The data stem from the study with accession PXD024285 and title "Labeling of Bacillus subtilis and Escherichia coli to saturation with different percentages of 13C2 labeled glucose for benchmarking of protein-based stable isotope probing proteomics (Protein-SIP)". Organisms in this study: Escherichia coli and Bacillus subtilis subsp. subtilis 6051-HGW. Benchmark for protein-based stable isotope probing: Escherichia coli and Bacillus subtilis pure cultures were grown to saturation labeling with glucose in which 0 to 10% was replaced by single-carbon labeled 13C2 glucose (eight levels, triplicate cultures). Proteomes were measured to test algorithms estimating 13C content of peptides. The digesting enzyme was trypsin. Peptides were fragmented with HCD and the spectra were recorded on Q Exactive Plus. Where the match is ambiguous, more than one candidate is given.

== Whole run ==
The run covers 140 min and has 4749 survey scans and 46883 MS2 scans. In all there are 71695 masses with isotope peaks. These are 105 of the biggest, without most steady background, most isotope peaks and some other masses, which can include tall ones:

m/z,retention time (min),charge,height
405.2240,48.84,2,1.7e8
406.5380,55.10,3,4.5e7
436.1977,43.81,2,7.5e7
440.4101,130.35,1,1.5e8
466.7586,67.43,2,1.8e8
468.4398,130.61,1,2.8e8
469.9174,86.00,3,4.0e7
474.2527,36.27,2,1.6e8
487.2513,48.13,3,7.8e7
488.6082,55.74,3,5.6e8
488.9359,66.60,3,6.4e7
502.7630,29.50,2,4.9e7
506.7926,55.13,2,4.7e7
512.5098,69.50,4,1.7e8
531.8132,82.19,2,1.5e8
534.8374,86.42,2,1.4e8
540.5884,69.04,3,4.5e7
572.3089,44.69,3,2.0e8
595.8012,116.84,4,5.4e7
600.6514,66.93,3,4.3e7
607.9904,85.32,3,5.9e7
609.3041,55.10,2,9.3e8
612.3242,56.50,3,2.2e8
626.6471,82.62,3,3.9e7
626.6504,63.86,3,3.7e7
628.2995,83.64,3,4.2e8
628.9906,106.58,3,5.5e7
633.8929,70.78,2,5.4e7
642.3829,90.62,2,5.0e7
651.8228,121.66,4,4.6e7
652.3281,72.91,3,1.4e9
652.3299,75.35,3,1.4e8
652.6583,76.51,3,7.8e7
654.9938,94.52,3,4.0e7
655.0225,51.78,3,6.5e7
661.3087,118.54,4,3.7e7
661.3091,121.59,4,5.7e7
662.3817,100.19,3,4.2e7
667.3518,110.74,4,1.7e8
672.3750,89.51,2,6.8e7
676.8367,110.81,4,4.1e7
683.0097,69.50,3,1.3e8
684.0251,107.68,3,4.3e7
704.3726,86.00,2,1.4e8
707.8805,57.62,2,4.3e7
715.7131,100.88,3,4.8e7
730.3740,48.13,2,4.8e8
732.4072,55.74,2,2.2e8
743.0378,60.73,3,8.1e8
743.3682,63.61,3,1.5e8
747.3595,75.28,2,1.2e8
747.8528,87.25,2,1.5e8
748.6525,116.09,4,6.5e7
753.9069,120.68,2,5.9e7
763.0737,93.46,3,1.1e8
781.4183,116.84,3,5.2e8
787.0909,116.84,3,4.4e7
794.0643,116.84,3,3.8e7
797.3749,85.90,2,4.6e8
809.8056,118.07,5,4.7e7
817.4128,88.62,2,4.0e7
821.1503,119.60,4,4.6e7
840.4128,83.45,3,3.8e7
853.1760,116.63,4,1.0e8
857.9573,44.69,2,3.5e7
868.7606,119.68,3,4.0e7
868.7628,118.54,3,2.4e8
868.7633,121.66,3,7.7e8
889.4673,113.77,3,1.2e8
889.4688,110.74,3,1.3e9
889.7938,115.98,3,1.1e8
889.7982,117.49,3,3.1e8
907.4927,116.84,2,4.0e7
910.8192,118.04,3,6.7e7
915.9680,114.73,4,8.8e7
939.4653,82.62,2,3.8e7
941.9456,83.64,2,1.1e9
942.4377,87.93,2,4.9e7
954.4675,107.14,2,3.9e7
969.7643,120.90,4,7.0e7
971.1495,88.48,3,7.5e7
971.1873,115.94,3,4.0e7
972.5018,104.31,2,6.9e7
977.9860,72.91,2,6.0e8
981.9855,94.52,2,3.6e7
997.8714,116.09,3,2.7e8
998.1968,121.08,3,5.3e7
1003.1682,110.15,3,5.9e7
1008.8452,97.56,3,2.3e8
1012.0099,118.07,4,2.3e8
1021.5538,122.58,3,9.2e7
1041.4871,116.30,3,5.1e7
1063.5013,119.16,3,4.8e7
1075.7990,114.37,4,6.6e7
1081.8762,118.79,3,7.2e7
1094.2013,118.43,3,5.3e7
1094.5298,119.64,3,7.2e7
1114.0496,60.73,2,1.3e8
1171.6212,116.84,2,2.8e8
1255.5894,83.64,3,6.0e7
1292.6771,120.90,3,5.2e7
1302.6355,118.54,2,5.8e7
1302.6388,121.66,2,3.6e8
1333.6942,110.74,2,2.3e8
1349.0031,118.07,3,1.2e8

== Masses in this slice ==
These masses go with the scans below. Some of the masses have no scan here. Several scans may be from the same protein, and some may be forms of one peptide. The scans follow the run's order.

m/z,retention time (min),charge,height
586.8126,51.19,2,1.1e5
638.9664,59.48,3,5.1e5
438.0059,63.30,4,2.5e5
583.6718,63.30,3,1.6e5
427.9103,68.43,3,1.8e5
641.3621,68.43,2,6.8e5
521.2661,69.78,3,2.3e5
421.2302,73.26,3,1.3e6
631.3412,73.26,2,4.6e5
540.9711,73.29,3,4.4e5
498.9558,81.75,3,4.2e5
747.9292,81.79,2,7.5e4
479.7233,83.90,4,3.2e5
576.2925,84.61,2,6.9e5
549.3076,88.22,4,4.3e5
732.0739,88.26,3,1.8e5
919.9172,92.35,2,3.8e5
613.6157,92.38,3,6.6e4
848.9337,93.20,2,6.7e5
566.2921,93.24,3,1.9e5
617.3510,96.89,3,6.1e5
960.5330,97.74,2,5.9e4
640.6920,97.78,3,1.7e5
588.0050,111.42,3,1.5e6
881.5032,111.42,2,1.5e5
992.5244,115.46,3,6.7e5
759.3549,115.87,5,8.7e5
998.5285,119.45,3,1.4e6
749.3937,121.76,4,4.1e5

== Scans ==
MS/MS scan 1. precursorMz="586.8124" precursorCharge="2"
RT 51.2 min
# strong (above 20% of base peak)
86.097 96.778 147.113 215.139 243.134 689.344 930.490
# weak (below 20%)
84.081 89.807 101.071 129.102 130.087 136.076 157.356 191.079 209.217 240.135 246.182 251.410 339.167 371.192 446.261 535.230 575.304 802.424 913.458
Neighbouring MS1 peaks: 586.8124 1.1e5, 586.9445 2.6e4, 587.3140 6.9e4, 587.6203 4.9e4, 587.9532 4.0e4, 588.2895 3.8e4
Proposed peptides: {"LEQLNEAEVK": 0.99}
Matched peaks: imm K-NH3 (84.081); imm L/I (86.097); imm Q (101.071); y1-H2O (129.102); y1-NH3 (130.087); y1 (147.113); a2 (215.139); b2 (243.134); y2 (246.182); b3 (371.192); y4 (446.261); y5 (575.304); y6 (689.344); y7 (802.424); y8-NH3 (913.458); y8 (930.490)

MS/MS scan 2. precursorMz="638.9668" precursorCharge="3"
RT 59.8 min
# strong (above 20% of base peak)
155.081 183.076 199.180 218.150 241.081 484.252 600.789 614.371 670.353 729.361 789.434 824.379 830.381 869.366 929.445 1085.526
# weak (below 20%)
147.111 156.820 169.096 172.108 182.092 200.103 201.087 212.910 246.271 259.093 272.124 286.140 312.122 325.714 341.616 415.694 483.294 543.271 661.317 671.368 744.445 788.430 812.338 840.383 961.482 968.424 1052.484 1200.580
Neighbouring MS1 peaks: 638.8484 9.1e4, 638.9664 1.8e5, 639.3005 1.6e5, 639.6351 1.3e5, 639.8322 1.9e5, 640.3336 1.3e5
Proposed peptides: {"QAEESGLDGVVC(cam)SVHEAK": 0.99}
Matched peaks: y1 (147.111); a2 (172.108); b2-H2O (182.092); b2-NH3 (183.076); b2 (200.103); int. AE (201.087); y2 (218.150); int. EE-H2O (241.081); int. EE (259.093); int. DGV (272.124); int. GLD (286.140); b3-NH3 (312.122); y7 2+ (415.694); y4 (484.252); y10 2+ (543.271); y11 2+ (600.789); y6 (670.353); y14 2+ (729.361); b8-H2O (812.338); y7 (830.381); b16-H2O 2+ (840.383); b9-H2O (869.366); y8 (929.445); b10-H2O (968.424); b11 (1085.526); y11 (1200.580)

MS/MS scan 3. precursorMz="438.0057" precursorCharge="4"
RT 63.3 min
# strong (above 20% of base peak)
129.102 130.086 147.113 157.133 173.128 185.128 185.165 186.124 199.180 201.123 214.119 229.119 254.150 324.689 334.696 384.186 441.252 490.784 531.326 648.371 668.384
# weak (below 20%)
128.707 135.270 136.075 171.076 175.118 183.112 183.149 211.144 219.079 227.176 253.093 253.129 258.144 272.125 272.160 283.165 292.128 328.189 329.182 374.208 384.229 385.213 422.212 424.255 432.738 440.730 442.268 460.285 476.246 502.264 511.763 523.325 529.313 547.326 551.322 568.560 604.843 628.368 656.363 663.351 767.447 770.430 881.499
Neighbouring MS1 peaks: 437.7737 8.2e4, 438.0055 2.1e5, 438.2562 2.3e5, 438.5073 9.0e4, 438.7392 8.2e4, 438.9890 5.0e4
Proposed peptides: {"LASLGVDLVNVHAAGGKK": 0.99}
Matched peaks: y1-H2O (129.102); y1-NH3 (130.086); y1 (147.113); a2 (157.133); b2 (185.128); b3-H2O (254.150); int. SLG (258.144); int. GVD (272.125); b3 (272.160); int. VDL (328.189); int. ASLG (329.182); y7 2+ (334.696); y8 2+ (384.229); int. NVHA (422.212); b5-H2O (424.255); y9-NH3 2+ (432.738); y9 2+ (441.252); b5 (442.268); y5 (460.285); y10 2+ (490.784); b6-H2O (523.325); y6 (531.326); y11 2+ (547.326); y12 2+ (604.843); a7 (628.368); b7 (656.363); y7 (668.384); y8 (767.447); y9 (881.499)

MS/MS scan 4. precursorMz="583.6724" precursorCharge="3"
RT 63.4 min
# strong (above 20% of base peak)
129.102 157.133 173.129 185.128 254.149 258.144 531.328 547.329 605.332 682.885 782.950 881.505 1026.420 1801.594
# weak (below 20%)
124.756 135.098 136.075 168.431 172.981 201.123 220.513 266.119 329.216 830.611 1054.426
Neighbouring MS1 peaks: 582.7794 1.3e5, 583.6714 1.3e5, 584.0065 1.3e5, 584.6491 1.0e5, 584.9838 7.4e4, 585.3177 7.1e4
The same neutral mass as scan 3, in a different charge state and at about the same time. Recurring here: that scan's b2, y6, y9 and y11 2+.
Proposed peptides: {"LASLGVDLVNVHAAGGKK": 0.90}
Matched peaks: y1-H2O (129.102); a2 (157.133); int. SL-CO (173.129); b2 (185.128); int. SL (201.123); b3-H2O (254.149); int. SLG (258.144); y6 (531.328); y11 2+ (547.329); y14 2+ (682.885); y16 2+ (782.950); y9 (881.505)

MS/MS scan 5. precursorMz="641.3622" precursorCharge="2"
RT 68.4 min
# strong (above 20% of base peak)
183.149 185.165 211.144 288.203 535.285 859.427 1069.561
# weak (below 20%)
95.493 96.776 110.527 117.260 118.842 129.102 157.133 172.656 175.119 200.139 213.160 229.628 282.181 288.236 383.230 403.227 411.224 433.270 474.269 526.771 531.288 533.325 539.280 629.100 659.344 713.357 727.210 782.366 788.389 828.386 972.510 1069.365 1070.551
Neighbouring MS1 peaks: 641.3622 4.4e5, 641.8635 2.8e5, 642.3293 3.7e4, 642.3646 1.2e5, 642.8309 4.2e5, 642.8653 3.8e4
Proposed peptides: {"LVPLAEQGADLR": 0.99}
Matched peaks: y1 (175.119); int. PL-CO (183.149); a2 (185.165); int. PL (211.144); b2 (213.160); int. PLA (282.181); y2 (288.203); y3 (403.227); int. PLAE (411.224); y4 (474.269); y10-NH3 2+ (526.771); y5 (531.288); y10 2+ (535.285); int. PLAEQ (539.280); y6 (659.344); y7 (788.389); y8 (859.427); y9 (972.510); y10 (1069.561)

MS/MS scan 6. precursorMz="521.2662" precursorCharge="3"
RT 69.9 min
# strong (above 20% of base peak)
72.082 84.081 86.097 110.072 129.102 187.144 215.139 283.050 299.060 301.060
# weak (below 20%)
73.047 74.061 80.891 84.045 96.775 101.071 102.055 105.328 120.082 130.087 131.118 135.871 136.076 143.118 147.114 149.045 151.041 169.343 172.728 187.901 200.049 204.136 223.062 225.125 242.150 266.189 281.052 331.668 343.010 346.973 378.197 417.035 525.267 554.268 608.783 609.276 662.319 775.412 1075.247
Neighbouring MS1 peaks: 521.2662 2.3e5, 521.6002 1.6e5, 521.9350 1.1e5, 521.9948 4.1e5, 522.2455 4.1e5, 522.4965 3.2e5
Proposed peptides: {"TLLQDTDLHFSSGK": 0.99}
Matched peaks: y1 2+ (74.061); imm Q-NH3 (84.045); imm K-NH3 (84.081); imm L/I (86.097); imm Q (101.071); imm H (110.072); imm F (120.082); y1-H2O (129.102); y1-NH3 (130.087); y1 (147.114); a2 (187.144); y2 (204.136); b2 (215.139); int. LQ (242.150); y6 2+ (331.668); y4 (378.197); y5 (525.267); y11-H2O 2+ (608.783); y11-NH3 2+ (609.276); y6 (662.319); y7 (775.412)

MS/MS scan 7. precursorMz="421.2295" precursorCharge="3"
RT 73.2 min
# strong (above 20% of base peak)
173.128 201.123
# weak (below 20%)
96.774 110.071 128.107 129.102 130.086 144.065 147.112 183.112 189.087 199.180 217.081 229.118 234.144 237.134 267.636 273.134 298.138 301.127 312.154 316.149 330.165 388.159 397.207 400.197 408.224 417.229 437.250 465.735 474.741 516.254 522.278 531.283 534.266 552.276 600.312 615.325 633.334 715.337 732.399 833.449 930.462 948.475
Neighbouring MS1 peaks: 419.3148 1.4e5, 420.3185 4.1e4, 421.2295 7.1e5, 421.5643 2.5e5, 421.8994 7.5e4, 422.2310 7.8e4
Proposed peptides: {"SLIDTVVHYSK": 0.99}
Matched peaks: imm H (110.071); y1-H2O (129.102); y1-NH3 (130.086); y1 (147.112); a2 (173.128); b2-H2O (183.112); int. DT-CO (189.087); b2 (201.123); int. DT (217.081); int. ID (229.118); y2 (234.144); int. VH (237.134); y4 2+ (267.636); int. HY-CO (273.134); int. DTV-H2O (298.138); int. HY (301.127); int. IDT-H2O (312.154); int. DTV (316.149); int. IDT (330.165); int. HYS (388.159); y3 (397.207); int. VHY (400.197); y7-H2O 2+ (408.224); y7 2+ (417.229); int. TVVH (437.250); y8-H2O 2+ (465.735); y8 2+ (474.741); y4-H2O (516.254); y9-H2O 2+ (522.278); y9 2+ (531.283); y4 (534.266); y5-H2O (615.325); y5 (633.334); y6 (732.399); y7 (833.449); y8-H2O (930.462); y8 (948.475)

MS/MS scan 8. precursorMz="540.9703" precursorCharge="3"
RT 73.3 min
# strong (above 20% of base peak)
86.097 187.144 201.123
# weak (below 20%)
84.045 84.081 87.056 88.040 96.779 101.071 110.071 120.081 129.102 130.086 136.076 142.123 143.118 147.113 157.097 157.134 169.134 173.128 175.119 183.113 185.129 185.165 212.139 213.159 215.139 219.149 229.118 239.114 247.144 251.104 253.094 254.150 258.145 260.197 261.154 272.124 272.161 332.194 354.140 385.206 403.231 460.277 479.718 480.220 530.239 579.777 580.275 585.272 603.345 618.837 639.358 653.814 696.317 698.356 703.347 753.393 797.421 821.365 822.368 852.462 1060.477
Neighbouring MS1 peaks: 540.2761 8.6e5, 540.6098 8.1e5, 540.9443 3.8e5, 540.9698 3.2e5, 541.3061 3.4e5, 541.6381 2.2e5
Compared with scan 3, this peptide measures about 128.10 Da lighter. Recurring here: that scan's b2, b3 and y1. Moved by the same mass: that scan's y6 to 403.231 (y5 here), y8 to 639.358 (y7 here), y9 to 753.393 (y8 here).
Proposed peptides: {"LASLGVDLVNVHAAGGK": 0.90}
Matched peaks: imm K-NH3 (84.081); imm L/I (86.097); imm N (87.056); imm D (88.040); imm H (110.071); y1-H2O (129.102); y1-NH3 (130.086); y1 (147.113); a2 (157.134); b2 (185.129); b3-H2O (254.150); int. SLG (258.145); y3 (261.154); int. GVD (272.124); b3 (272.161); y4 (332.194); int. LGVD (385.206); y5 (403.231); y13 2+ (618.837); y7 (639.358); y8 (753.393); y9 (852.462)

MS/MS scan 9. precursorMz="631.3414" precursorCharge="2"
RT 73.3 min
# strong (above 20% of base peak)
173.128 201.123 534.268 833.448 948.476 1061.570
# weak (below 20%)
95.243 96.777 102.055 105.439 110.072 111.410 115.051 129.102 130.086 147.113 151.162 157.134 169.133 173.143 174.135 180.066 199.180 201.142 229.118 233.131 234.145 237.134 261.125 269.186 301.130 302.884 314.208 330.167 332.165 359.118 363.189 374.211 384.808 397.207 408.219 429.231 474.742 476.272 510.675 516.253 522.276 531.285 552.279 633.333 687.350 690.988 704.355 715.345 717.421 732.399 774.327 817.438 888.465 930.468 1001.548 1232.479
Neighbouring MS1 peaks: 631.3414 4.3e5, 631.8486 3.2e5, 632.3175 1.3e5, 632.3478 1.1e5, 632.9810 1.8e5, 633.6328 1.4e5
The same neutral mass as scan 7, at another charge and at about the same time. Shared peaks include scan 7's y3, y4, y5, y6, y7, y8, y8 2+ and y9 2+.
Proposed peptides: {"SLIDTVVHYSK": 0.99}
Matched peaks: imm H (110.072); y1-H2O (129.102); y1-NH3 (130.086); y1 (147.113); a2 (173.128); b2 (201.123); int. ID (229.118); y2 (234.145); int. VH (237.134); int. HY (301.130); b3 (314.208); int. IDT (330.167); y3 (397.207); y7-H2O 2+ (408.219); b4 (429.231); y8 2+ (474.742); y4-H2O (516.253); y9-H2O 2+ (522.276); y9 2+ (531.285); y4 (534.268); y5 (633.333); y6 (732.399); y7 (833.448); y8-H2O (930.468); y8 (948.476); y9 (1061.570)

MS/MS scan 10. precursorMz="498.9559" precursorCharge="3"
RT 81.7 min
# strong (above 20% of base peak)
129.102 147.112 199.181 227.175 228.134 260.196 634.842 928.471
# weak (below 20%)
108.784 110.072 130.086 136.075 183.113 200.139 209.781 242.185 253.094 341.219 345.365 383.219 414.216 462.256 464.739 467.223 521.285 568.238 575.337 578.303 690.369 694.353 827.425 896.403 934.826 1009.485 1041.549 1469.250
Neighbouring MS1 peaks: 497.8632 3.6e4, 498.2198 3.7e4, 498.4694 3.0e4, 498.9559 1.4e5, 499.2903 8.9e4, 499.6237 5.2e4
Proposed peptides: {"IIINITHDLSDLK": 0.99}
Matched peaks: imm H (110.072); y1-H2O (129.102); y1-NH3 (130.086); y1 (147.112); a2 (199.181); int. IN-CO (200.139); b2 (227.175); int. IN (228.134); y2-H2O (242.185); int. HD (253.094); y2 (260.196); int. IIN (341.219); y7 2+ (414.216); y4 (462.256); y8 2+ (464.739); int. ITHD (467.223); y9 2+ (521.285); y5 (575.337); y10 2+ (578.303); y11 2+ (634.842); y6 (690.369); y7 (827.425); y8 (928.471); y9 (1041.549)

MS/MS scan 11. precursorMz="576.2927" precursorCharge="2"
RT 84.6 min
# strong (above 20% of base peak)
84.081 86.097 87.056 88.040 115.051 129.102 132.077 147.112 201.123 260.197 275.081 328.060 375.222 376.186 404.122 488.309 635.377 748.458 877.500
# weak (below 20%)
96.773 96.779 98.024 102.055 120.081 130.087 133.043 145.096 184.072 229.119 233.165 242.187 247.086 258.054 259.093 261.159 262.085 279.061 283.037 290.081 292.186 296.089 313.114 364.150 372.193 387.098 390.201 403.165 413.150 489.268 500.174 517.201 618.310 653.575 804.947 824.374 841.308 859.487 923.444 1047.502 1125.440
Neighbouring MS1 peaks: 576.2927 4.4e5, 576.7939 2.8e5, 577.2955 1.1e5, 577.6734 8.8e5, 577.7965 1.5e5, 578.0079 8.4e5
Proposed peptides: {"NC(cam)ELFLDLK": 0.99}
Matched peaks: imm K-NH3 (84.081); imm L/I (86.097); a1 (87.056); imm D (88.040); imm E (102.055); imm F (120.081); y1-H2O (129.102); y1-NH3 (130.087); imm C(cam) (133.043); y1 (147.112); int. LD-CO (201.123); int. LD (229.119); int. LF-CO (233.165); y2-H2O (242.187); a2 (247.086); b2-NH3 (258.054); y2 (260.197); int. LF (261.159); int. C(cam)E-CO (262.085); b2 (275.081); int. C(cam)E (290.081); int. ELF-H2O (372.193); y3 (375.222); int. FLD (376.186); b3-NH3 (387.098); int. ELF (390.201); int. C(cam)EL (403.165); b3 (404.122); y4 (488.309); int. LFLD (489.268); b4-NH3 (500.174); b4 (517.201); y5 (635.377); y6 (748.458); y7-H2O (859.487); y7 (877.500)

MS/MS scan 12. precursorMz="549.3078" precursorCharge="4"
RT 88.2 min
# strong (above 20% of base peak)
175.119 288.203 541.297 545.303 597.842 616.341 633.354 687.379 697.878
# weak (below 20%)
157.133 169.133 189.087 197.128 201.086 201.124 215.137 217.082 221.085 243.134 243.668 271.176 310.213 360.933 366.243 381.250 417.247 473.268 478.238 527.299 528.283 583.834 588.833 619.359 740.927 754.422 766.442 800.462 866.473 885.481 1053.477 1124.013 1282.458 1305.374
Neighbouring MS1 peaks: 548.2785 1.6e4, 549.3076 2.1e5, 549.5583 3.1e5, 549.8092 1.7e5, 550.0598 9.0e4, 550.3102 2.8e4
Proposed peptides: {"SEKKPDSLPVLAELAAQEIR": 0.99}
Matched peaks: int. PV-CO (169.133); y1 (175.119); a2 (189.087); int. PV (197.128); int. AE (201.086); int. SL (201.124); int. EL-CO (215.137); b2 (217.082); int. EL (243.134); y2-NH3 (271.176); y2 (288.203); int. LPV (310.213); int. PVLA (381.250); y3 (417.247); b4 (473.268); y4-H2O (527.299); b10 2+ (541.297); y4 (545.303); b11-H2O 2+ (588.833); b11 2+ (597.842); y5 (616.341); b12 2+ (633.354); y6 (687.379); b13 2+ (697.878); b14 2+ (754.422); y7 (800.462)

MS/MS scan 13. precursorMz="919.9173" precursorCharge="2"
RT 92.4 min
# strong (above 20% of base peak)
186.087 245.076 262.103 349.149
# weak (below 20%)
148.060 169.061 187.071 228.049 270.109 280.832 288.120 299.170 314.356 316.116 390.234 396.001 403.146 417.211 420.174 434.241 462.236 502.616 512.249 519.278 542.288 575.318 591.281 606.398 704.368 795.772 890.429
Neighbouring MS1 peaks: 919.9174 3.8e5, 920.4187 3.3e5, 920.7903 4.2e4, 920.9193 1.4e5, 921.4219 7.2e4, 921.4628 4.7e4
Proposed peptides: {"GQYILEGEIESAESANE": 0.99}
Matched peaks: y1 (148.060); b2-NH3 (169.061); b2 (186.087); int. EG (187.071); y2-NH3 (245.076); y2 (262.103); int. ESA-H2O (270.109); int. ESA (288.120); y3-NH3 (316.116); b3 (349.149); y4-NH3 (403.146); y4 (420.174); a4 (434.241); b4 (462.236); int. YILE (519.278); b5 (575.318); b6 (704.368); b8 (890.429)

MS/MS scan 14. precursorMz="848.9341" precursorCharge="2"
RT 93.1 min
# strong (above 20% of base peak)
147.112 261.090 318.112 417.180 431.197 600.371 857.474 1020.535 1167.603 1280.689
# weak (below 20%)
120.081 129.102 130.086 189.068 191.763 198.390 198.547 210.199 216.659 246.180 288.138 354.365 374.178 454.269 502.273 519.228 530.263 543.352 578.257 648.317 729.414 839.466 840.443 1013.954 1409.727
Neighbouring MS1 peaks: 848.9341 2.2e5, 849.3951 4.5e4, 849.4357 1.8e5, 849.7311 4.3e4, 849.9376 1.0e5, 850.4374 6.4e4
Proposed peptides: {"VGMELFYQEGPSIVK": 0.99}
Matched peaks: imm F (120.081); a2 (129.102); y1-NH3 (130.086); y1 (147.112); int. GM (189.068); y2 (246.180); int. ME (261.090); b3 (288.138); int. GME (318.112); b4 (417.180); int. GMEL (431.197); b5 (530.263); y5 (543.352); y6 (600.371); y7 (729.414); y8-H2O (839.466); y8-NH3 (840.443); y8 (857.474); y9 (1020.535); y10 (1167.603); y11 (1280.689); y12 (1409.727)

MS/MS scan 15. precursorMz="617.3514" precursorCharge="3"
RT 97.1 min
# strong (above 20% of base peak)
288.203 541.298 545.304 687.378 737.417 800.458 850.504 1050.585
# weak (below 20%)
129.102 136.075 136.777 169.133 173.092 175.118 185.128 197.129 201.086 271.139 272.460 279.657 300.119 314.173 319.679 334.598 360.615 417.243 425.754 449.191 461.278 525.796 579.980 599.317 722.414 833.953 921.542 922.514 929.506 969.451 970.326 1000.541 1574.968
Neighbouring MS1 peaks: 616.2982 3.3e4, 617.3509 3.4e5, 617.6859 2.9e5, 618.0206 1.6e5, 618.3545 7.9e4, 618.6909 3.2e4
Relative to scan 12, this peptide measures about 344.17 Da lighter. Shared peaks include scan 12's y1, y2, y3, y4, y6 and y7. Moved by the same mass, divided by the ion's charge: that scan's b11 2+ to 425.754 (b8 2+ here), b12 2+ to 461.278 (b9 2+ here), b13 2+ to 525.796 (b10 2+ here).
Proposed peptides: {"KPDSLPVLAELAAQEIR": 0.99}
Matched peaks: int. PV-CO (169.133); int. AE-CO (173.092); y1 (175.118); int. LA (185.128); int. PV (197.129); int. AE (201.086); int. AAQ (271.139); y2 (288.203); int. PDS (300.119); int. LAE (314.173); b6 2+ (319.679); y3 (417.243); b8 2+ (425.754); b9 2+ (461.278); b10 2+ (525.796); b5 (541.298); y4 (545.304); y5-NH3 (599.317); y6 (687.378); b7 (737.417); y7 (800.458); b8 (850.504); b9 (921.542); y8 (929.506); y9 (1000.541); b10 (1050.585)

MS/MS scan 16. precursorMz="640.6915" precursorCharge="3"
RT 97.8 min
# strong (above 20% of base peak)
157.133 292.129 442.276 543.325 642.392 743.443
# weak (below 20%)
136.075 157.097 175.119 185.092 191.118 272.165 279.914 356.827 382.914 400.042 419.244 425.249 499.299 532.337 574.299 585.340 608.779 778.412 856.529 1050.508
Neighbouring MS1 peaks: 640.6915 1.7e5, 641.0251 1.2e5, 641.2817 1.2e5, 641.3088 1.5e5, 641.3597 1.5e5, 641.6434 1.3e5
Proposed peptides: {"AIYQAVSPSFLTVTPGIR": 0.90}
Matched peaks: imm Y (136.075); int. SP-CO (157.097); a2 (157.133); y1 (175.119); int. SP (185.092); y5 2+ (272.165); int. YQ (292.129); y4-NH3 (425.249); y4 (442.276); y5 (543.325); y11-H2O 2+ (585.340); y6 (642.392); y7 (743.443); y8 (856.529)

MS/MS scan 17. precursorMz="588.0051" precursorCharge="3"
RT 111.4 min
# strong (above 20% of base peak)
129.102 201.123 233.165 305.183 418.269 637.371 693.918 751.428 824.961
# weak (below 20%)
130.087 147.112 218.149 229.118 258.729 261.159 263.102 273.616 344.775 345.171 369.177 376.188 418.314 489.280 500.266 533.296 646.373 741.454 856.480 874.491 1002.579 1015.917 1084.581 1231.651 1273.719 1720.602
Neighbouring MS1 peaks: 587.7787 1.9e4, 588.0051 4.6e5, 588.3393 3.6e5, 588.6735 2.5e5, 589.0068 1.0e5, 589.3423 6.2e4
Proposed peptides: {"LFDITGLKDIIDISAK": 0.99}
Matched peaks: y1-H2O (129.102); y1-NH3 (130.087); y1 (147.112); y2-NH3 (201.123); y2 (218.149); int. DI (229.118); a2 (233.165); b2 (261.159); int. FD (263.102); y3 (305.183); b3 (376.188); y4 (418.269); b4 (489.280); y5 (533.296); y12 2+ (637.371); y6 (646.373); y13 2+ (693.918); y7-H2O (741.454); y14 2+ (751.428); y15 2+ (824.961); y8-H2O (856.480); y8 (874.491); y9 (1002.579); y12 (1273.719)

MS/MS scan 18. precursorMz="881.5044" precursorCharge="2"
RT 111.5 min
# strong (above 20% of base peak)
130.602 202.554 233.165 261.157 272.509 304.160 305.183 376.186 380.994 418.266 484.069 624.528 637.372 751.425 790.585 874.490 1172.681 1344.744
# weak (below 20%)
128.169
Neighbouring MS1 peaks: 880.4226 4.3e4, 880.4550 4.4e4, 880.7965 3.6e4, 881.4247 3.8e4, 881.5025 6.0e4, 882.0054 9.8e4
Same neutral mass as scan 17, at another charge and at about the same time. The peaks in common include scan 17's b2, b3, y3, y4, y8, y12 2+ and y14 2+.
Proposed peptides: {"LFDITGLKDIIDISAK": 0.90}
Matched peaks: a2 (233.165); b2 (261.157); y3 (305.183); b3 (376.186); y4 (418.266); y12 2+ (637.372); y14 2+ (751.425); y8 (874.490); y11 (1172.681); b12 (1344.744)

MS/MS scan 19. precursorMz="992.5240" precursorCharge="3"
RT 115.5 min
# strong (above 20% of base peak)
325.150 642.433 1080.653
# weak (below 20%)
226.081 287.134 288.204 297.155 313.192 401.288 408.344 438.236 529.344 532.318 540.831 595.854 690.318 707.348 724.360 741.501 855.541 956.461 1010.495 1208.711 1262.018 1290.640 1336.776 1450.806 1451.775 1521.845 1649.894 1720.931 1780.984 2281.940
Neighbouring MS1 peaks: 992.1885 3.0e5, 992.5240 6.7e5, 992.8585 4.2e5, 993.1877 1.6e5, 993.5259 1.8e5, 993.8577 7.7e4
Proposed peptides: {"NNIPSQASQAMLAQANQQPQNVLQLLR": 0.99}
Matched peaks: int. SQA (287.134); y2 (288.204); b3-NH3 (325.150); y3 (401.288); y4 (529.344); y9-NH3 2+ (532.318); y9 2+ (540.831); y5 (642.433); b7-H2O (707.348); y6 (741.501); y7 (855.541); y9 (1080.653); y10 (1208.711); y11 (1336.776); y12 (1450.806); y13 (1521.845); y14 (1649.894); y15 (1720.931)

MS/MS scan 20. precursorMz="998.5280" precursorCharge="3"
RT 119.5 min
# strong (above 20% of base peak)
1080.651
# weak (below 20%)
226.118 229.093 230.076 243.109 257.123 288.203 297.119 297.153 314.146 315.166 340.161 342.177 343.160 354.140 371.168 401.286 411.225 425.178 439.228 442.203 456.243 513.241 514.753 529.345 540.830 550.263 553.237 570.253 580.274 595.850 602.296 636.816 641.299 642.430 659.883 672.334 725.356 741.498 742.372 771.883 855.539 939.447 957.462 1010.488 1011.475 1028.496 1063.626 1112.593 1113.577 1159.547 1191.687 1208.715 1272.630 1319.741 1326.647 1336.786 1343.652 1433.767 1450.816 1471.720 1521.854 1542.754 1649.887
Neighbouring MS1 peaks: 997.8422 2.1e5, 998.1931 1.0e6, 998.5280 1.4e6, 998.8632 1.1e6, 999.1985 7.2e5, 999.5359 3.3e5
Proposed peptides: {"NNIPSQASQAM(ox)LAQANQQPQNVLQLLR at M+2": 0.80, "NNILSQASQAMLAQANQQPQNVLQLLR at M+2": 0.05}
The fragments do not clearly separate these candidates.
Matched peaks (top candidate): int. QP (226.118); b2 (229.093); int. NQ (243.109); int. QQ (257.123); y2 (288.203); int. QAN (314.146); int. PQN (340.161); b3 (342.177); int. NQQ (371.168); y3 (401.286); b4 (439.228); int. QANQ (442.203); y4 (529.345); y9 2+ (540.830); y5 (642.430); b7 (725.356); y6 (741.498); y7 (855.539); b10 (1011.475); y9-NH3 (1063.626); y9 (1080.651); y10-NH3 (1191.687); y10 (1208.715); y11-NH3 (1319.741); y12 (1450.816); y13 (1521.854)

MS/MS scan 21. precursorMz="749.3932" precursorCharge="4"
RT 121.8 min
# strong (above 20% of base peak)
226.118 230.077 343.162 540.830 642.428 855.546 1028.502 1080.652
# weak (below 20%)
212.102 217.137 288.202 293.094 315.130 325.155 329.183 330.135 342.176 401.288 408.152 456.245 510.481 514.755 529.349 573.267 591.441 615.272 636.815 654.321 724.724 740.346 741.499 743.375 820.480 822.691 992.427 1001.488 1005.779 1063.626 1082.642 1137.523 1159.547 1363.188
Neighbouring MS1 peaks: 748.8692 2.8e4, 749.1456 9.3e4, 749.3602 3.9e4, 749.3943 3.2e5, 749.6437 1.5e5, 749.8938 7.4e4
Proposed peptides: {"NNIPSQASQAM(ox)LAQANQQPQNVLQLLR at M+3": 0.85}
Matched peaks: int. QP (226.118); y2 (288.202); b3-NH3 (325.155); b3 (342.176); y3 (401.288); y4 (529.349); y9 2+ (540.830); y5 (642.428); b6 (654.321); y6 (741.499); y7 (855.546); y9-NH3 (1063.626); y9 (1080.652)

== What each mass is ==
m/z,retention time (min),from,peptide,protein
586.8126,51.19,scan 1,LEQLNEAEVK,rok
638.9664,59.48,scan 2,QAEESGLDGVVC(cam)SVHEAK,pyrF
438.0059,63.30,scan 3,LASLGVDLVNVHAAGGKK,pyrF
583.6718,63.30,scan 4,LASLGVDLVNVHAAGGKK,pyrF
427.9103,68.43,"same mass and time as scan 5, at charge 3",LVPLAEQGADLR,rsbV
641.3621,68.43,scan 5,LVPLAEQGADLR,rsbV
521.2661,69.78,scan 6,TLLQDTDLHFSSGK,yydI
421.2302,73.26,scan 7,SLIDTVVHYSK,pyrF
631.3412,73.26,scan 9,SLIDTVVHYSK,pyrF
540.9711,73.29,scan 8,LASLGVDLVNVHAAGGK,pyrF
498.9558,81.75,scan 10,IIINITHDLSDLK,yydI
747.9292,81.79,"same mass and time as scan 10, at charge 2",IIINITHDLSDLK,yydI
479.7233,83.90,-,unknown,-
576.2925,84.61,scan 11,NC(cam)ELFLDLK,pyrF
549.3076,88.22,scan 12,SEKKPDSLPVLAELAAQEIR,rok
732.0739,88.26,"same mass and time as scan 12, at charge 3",SEKKPDSLPVLAELAAQEIR,rok
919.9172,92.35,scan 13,GQYILEGEIESAESANE,rok
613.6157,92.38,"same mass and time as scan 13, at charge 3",GQYILEGEIESAESANE,rok
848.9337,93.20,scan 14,VGMELFYQEGPSIVK,pyrF
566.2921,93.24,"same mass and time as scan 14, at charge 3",VGMELFYQEGPSIVK,pyrF
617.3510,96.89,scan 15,KPDSLPVLAELAAQEIR,rok
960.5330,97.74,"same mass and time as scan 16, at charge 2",AIYQAVSPSFLTVTPGIR,pyrF
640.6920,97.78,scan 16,AIYQAVSPSFLTVTPGIR,pyrF
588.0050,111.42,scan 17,LFDITGLKDIIDISAK,rsbV
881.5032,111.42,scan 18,LFDITGLKDIIDISAK,rsbV
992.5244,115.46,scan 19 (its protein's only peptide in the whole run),NNIPSQASQAMLAQANQQPQNVLQLLR,yvzB (rests on one peptide)
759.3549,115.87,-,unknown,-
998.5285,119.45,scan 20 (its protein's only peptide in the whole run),NNIPSQASQAM(ox)LAQANQQPQNVLQLLR at M+2 (uncertain),"yvzB, if the peptide is right (rests on one peptide)"
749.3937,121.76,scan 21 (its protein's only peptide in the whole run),NNIPSQASQAM(ox)LAQANQQPQNVLQLLR at M+3,yvzB (rests on one peptide)

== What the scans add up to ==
- Scans 1, 12, 13 and 15: 4 peptides of Repressor Rok (rok, O34857). These scans cover residues 12-21, 55-74 and 175-191 of its 191 residues.
- Scans 2, 3, 4, 7, 8, 9, 11, 14 and 16: 7 peptides of Orotidine 5'-phosphate decarboxylase (pyrF, P25971). These scans cover residues 34-48, 54-62, 77-94 and 139-185 of its 239 residues.
- Scans 5, 17 and 18: 2 peptides of Anti-sigma-B factor antagonist (rsbV, P17903). These scans cover residues 34-45 and 88-103 of its 109 residues.
- Scans 6 and 10: 2 peptides of Probable peptide export ATP-binding protein YydI (yydI, Q45593). These scans cover residues 14-27 and 167-179 of its 209 residues.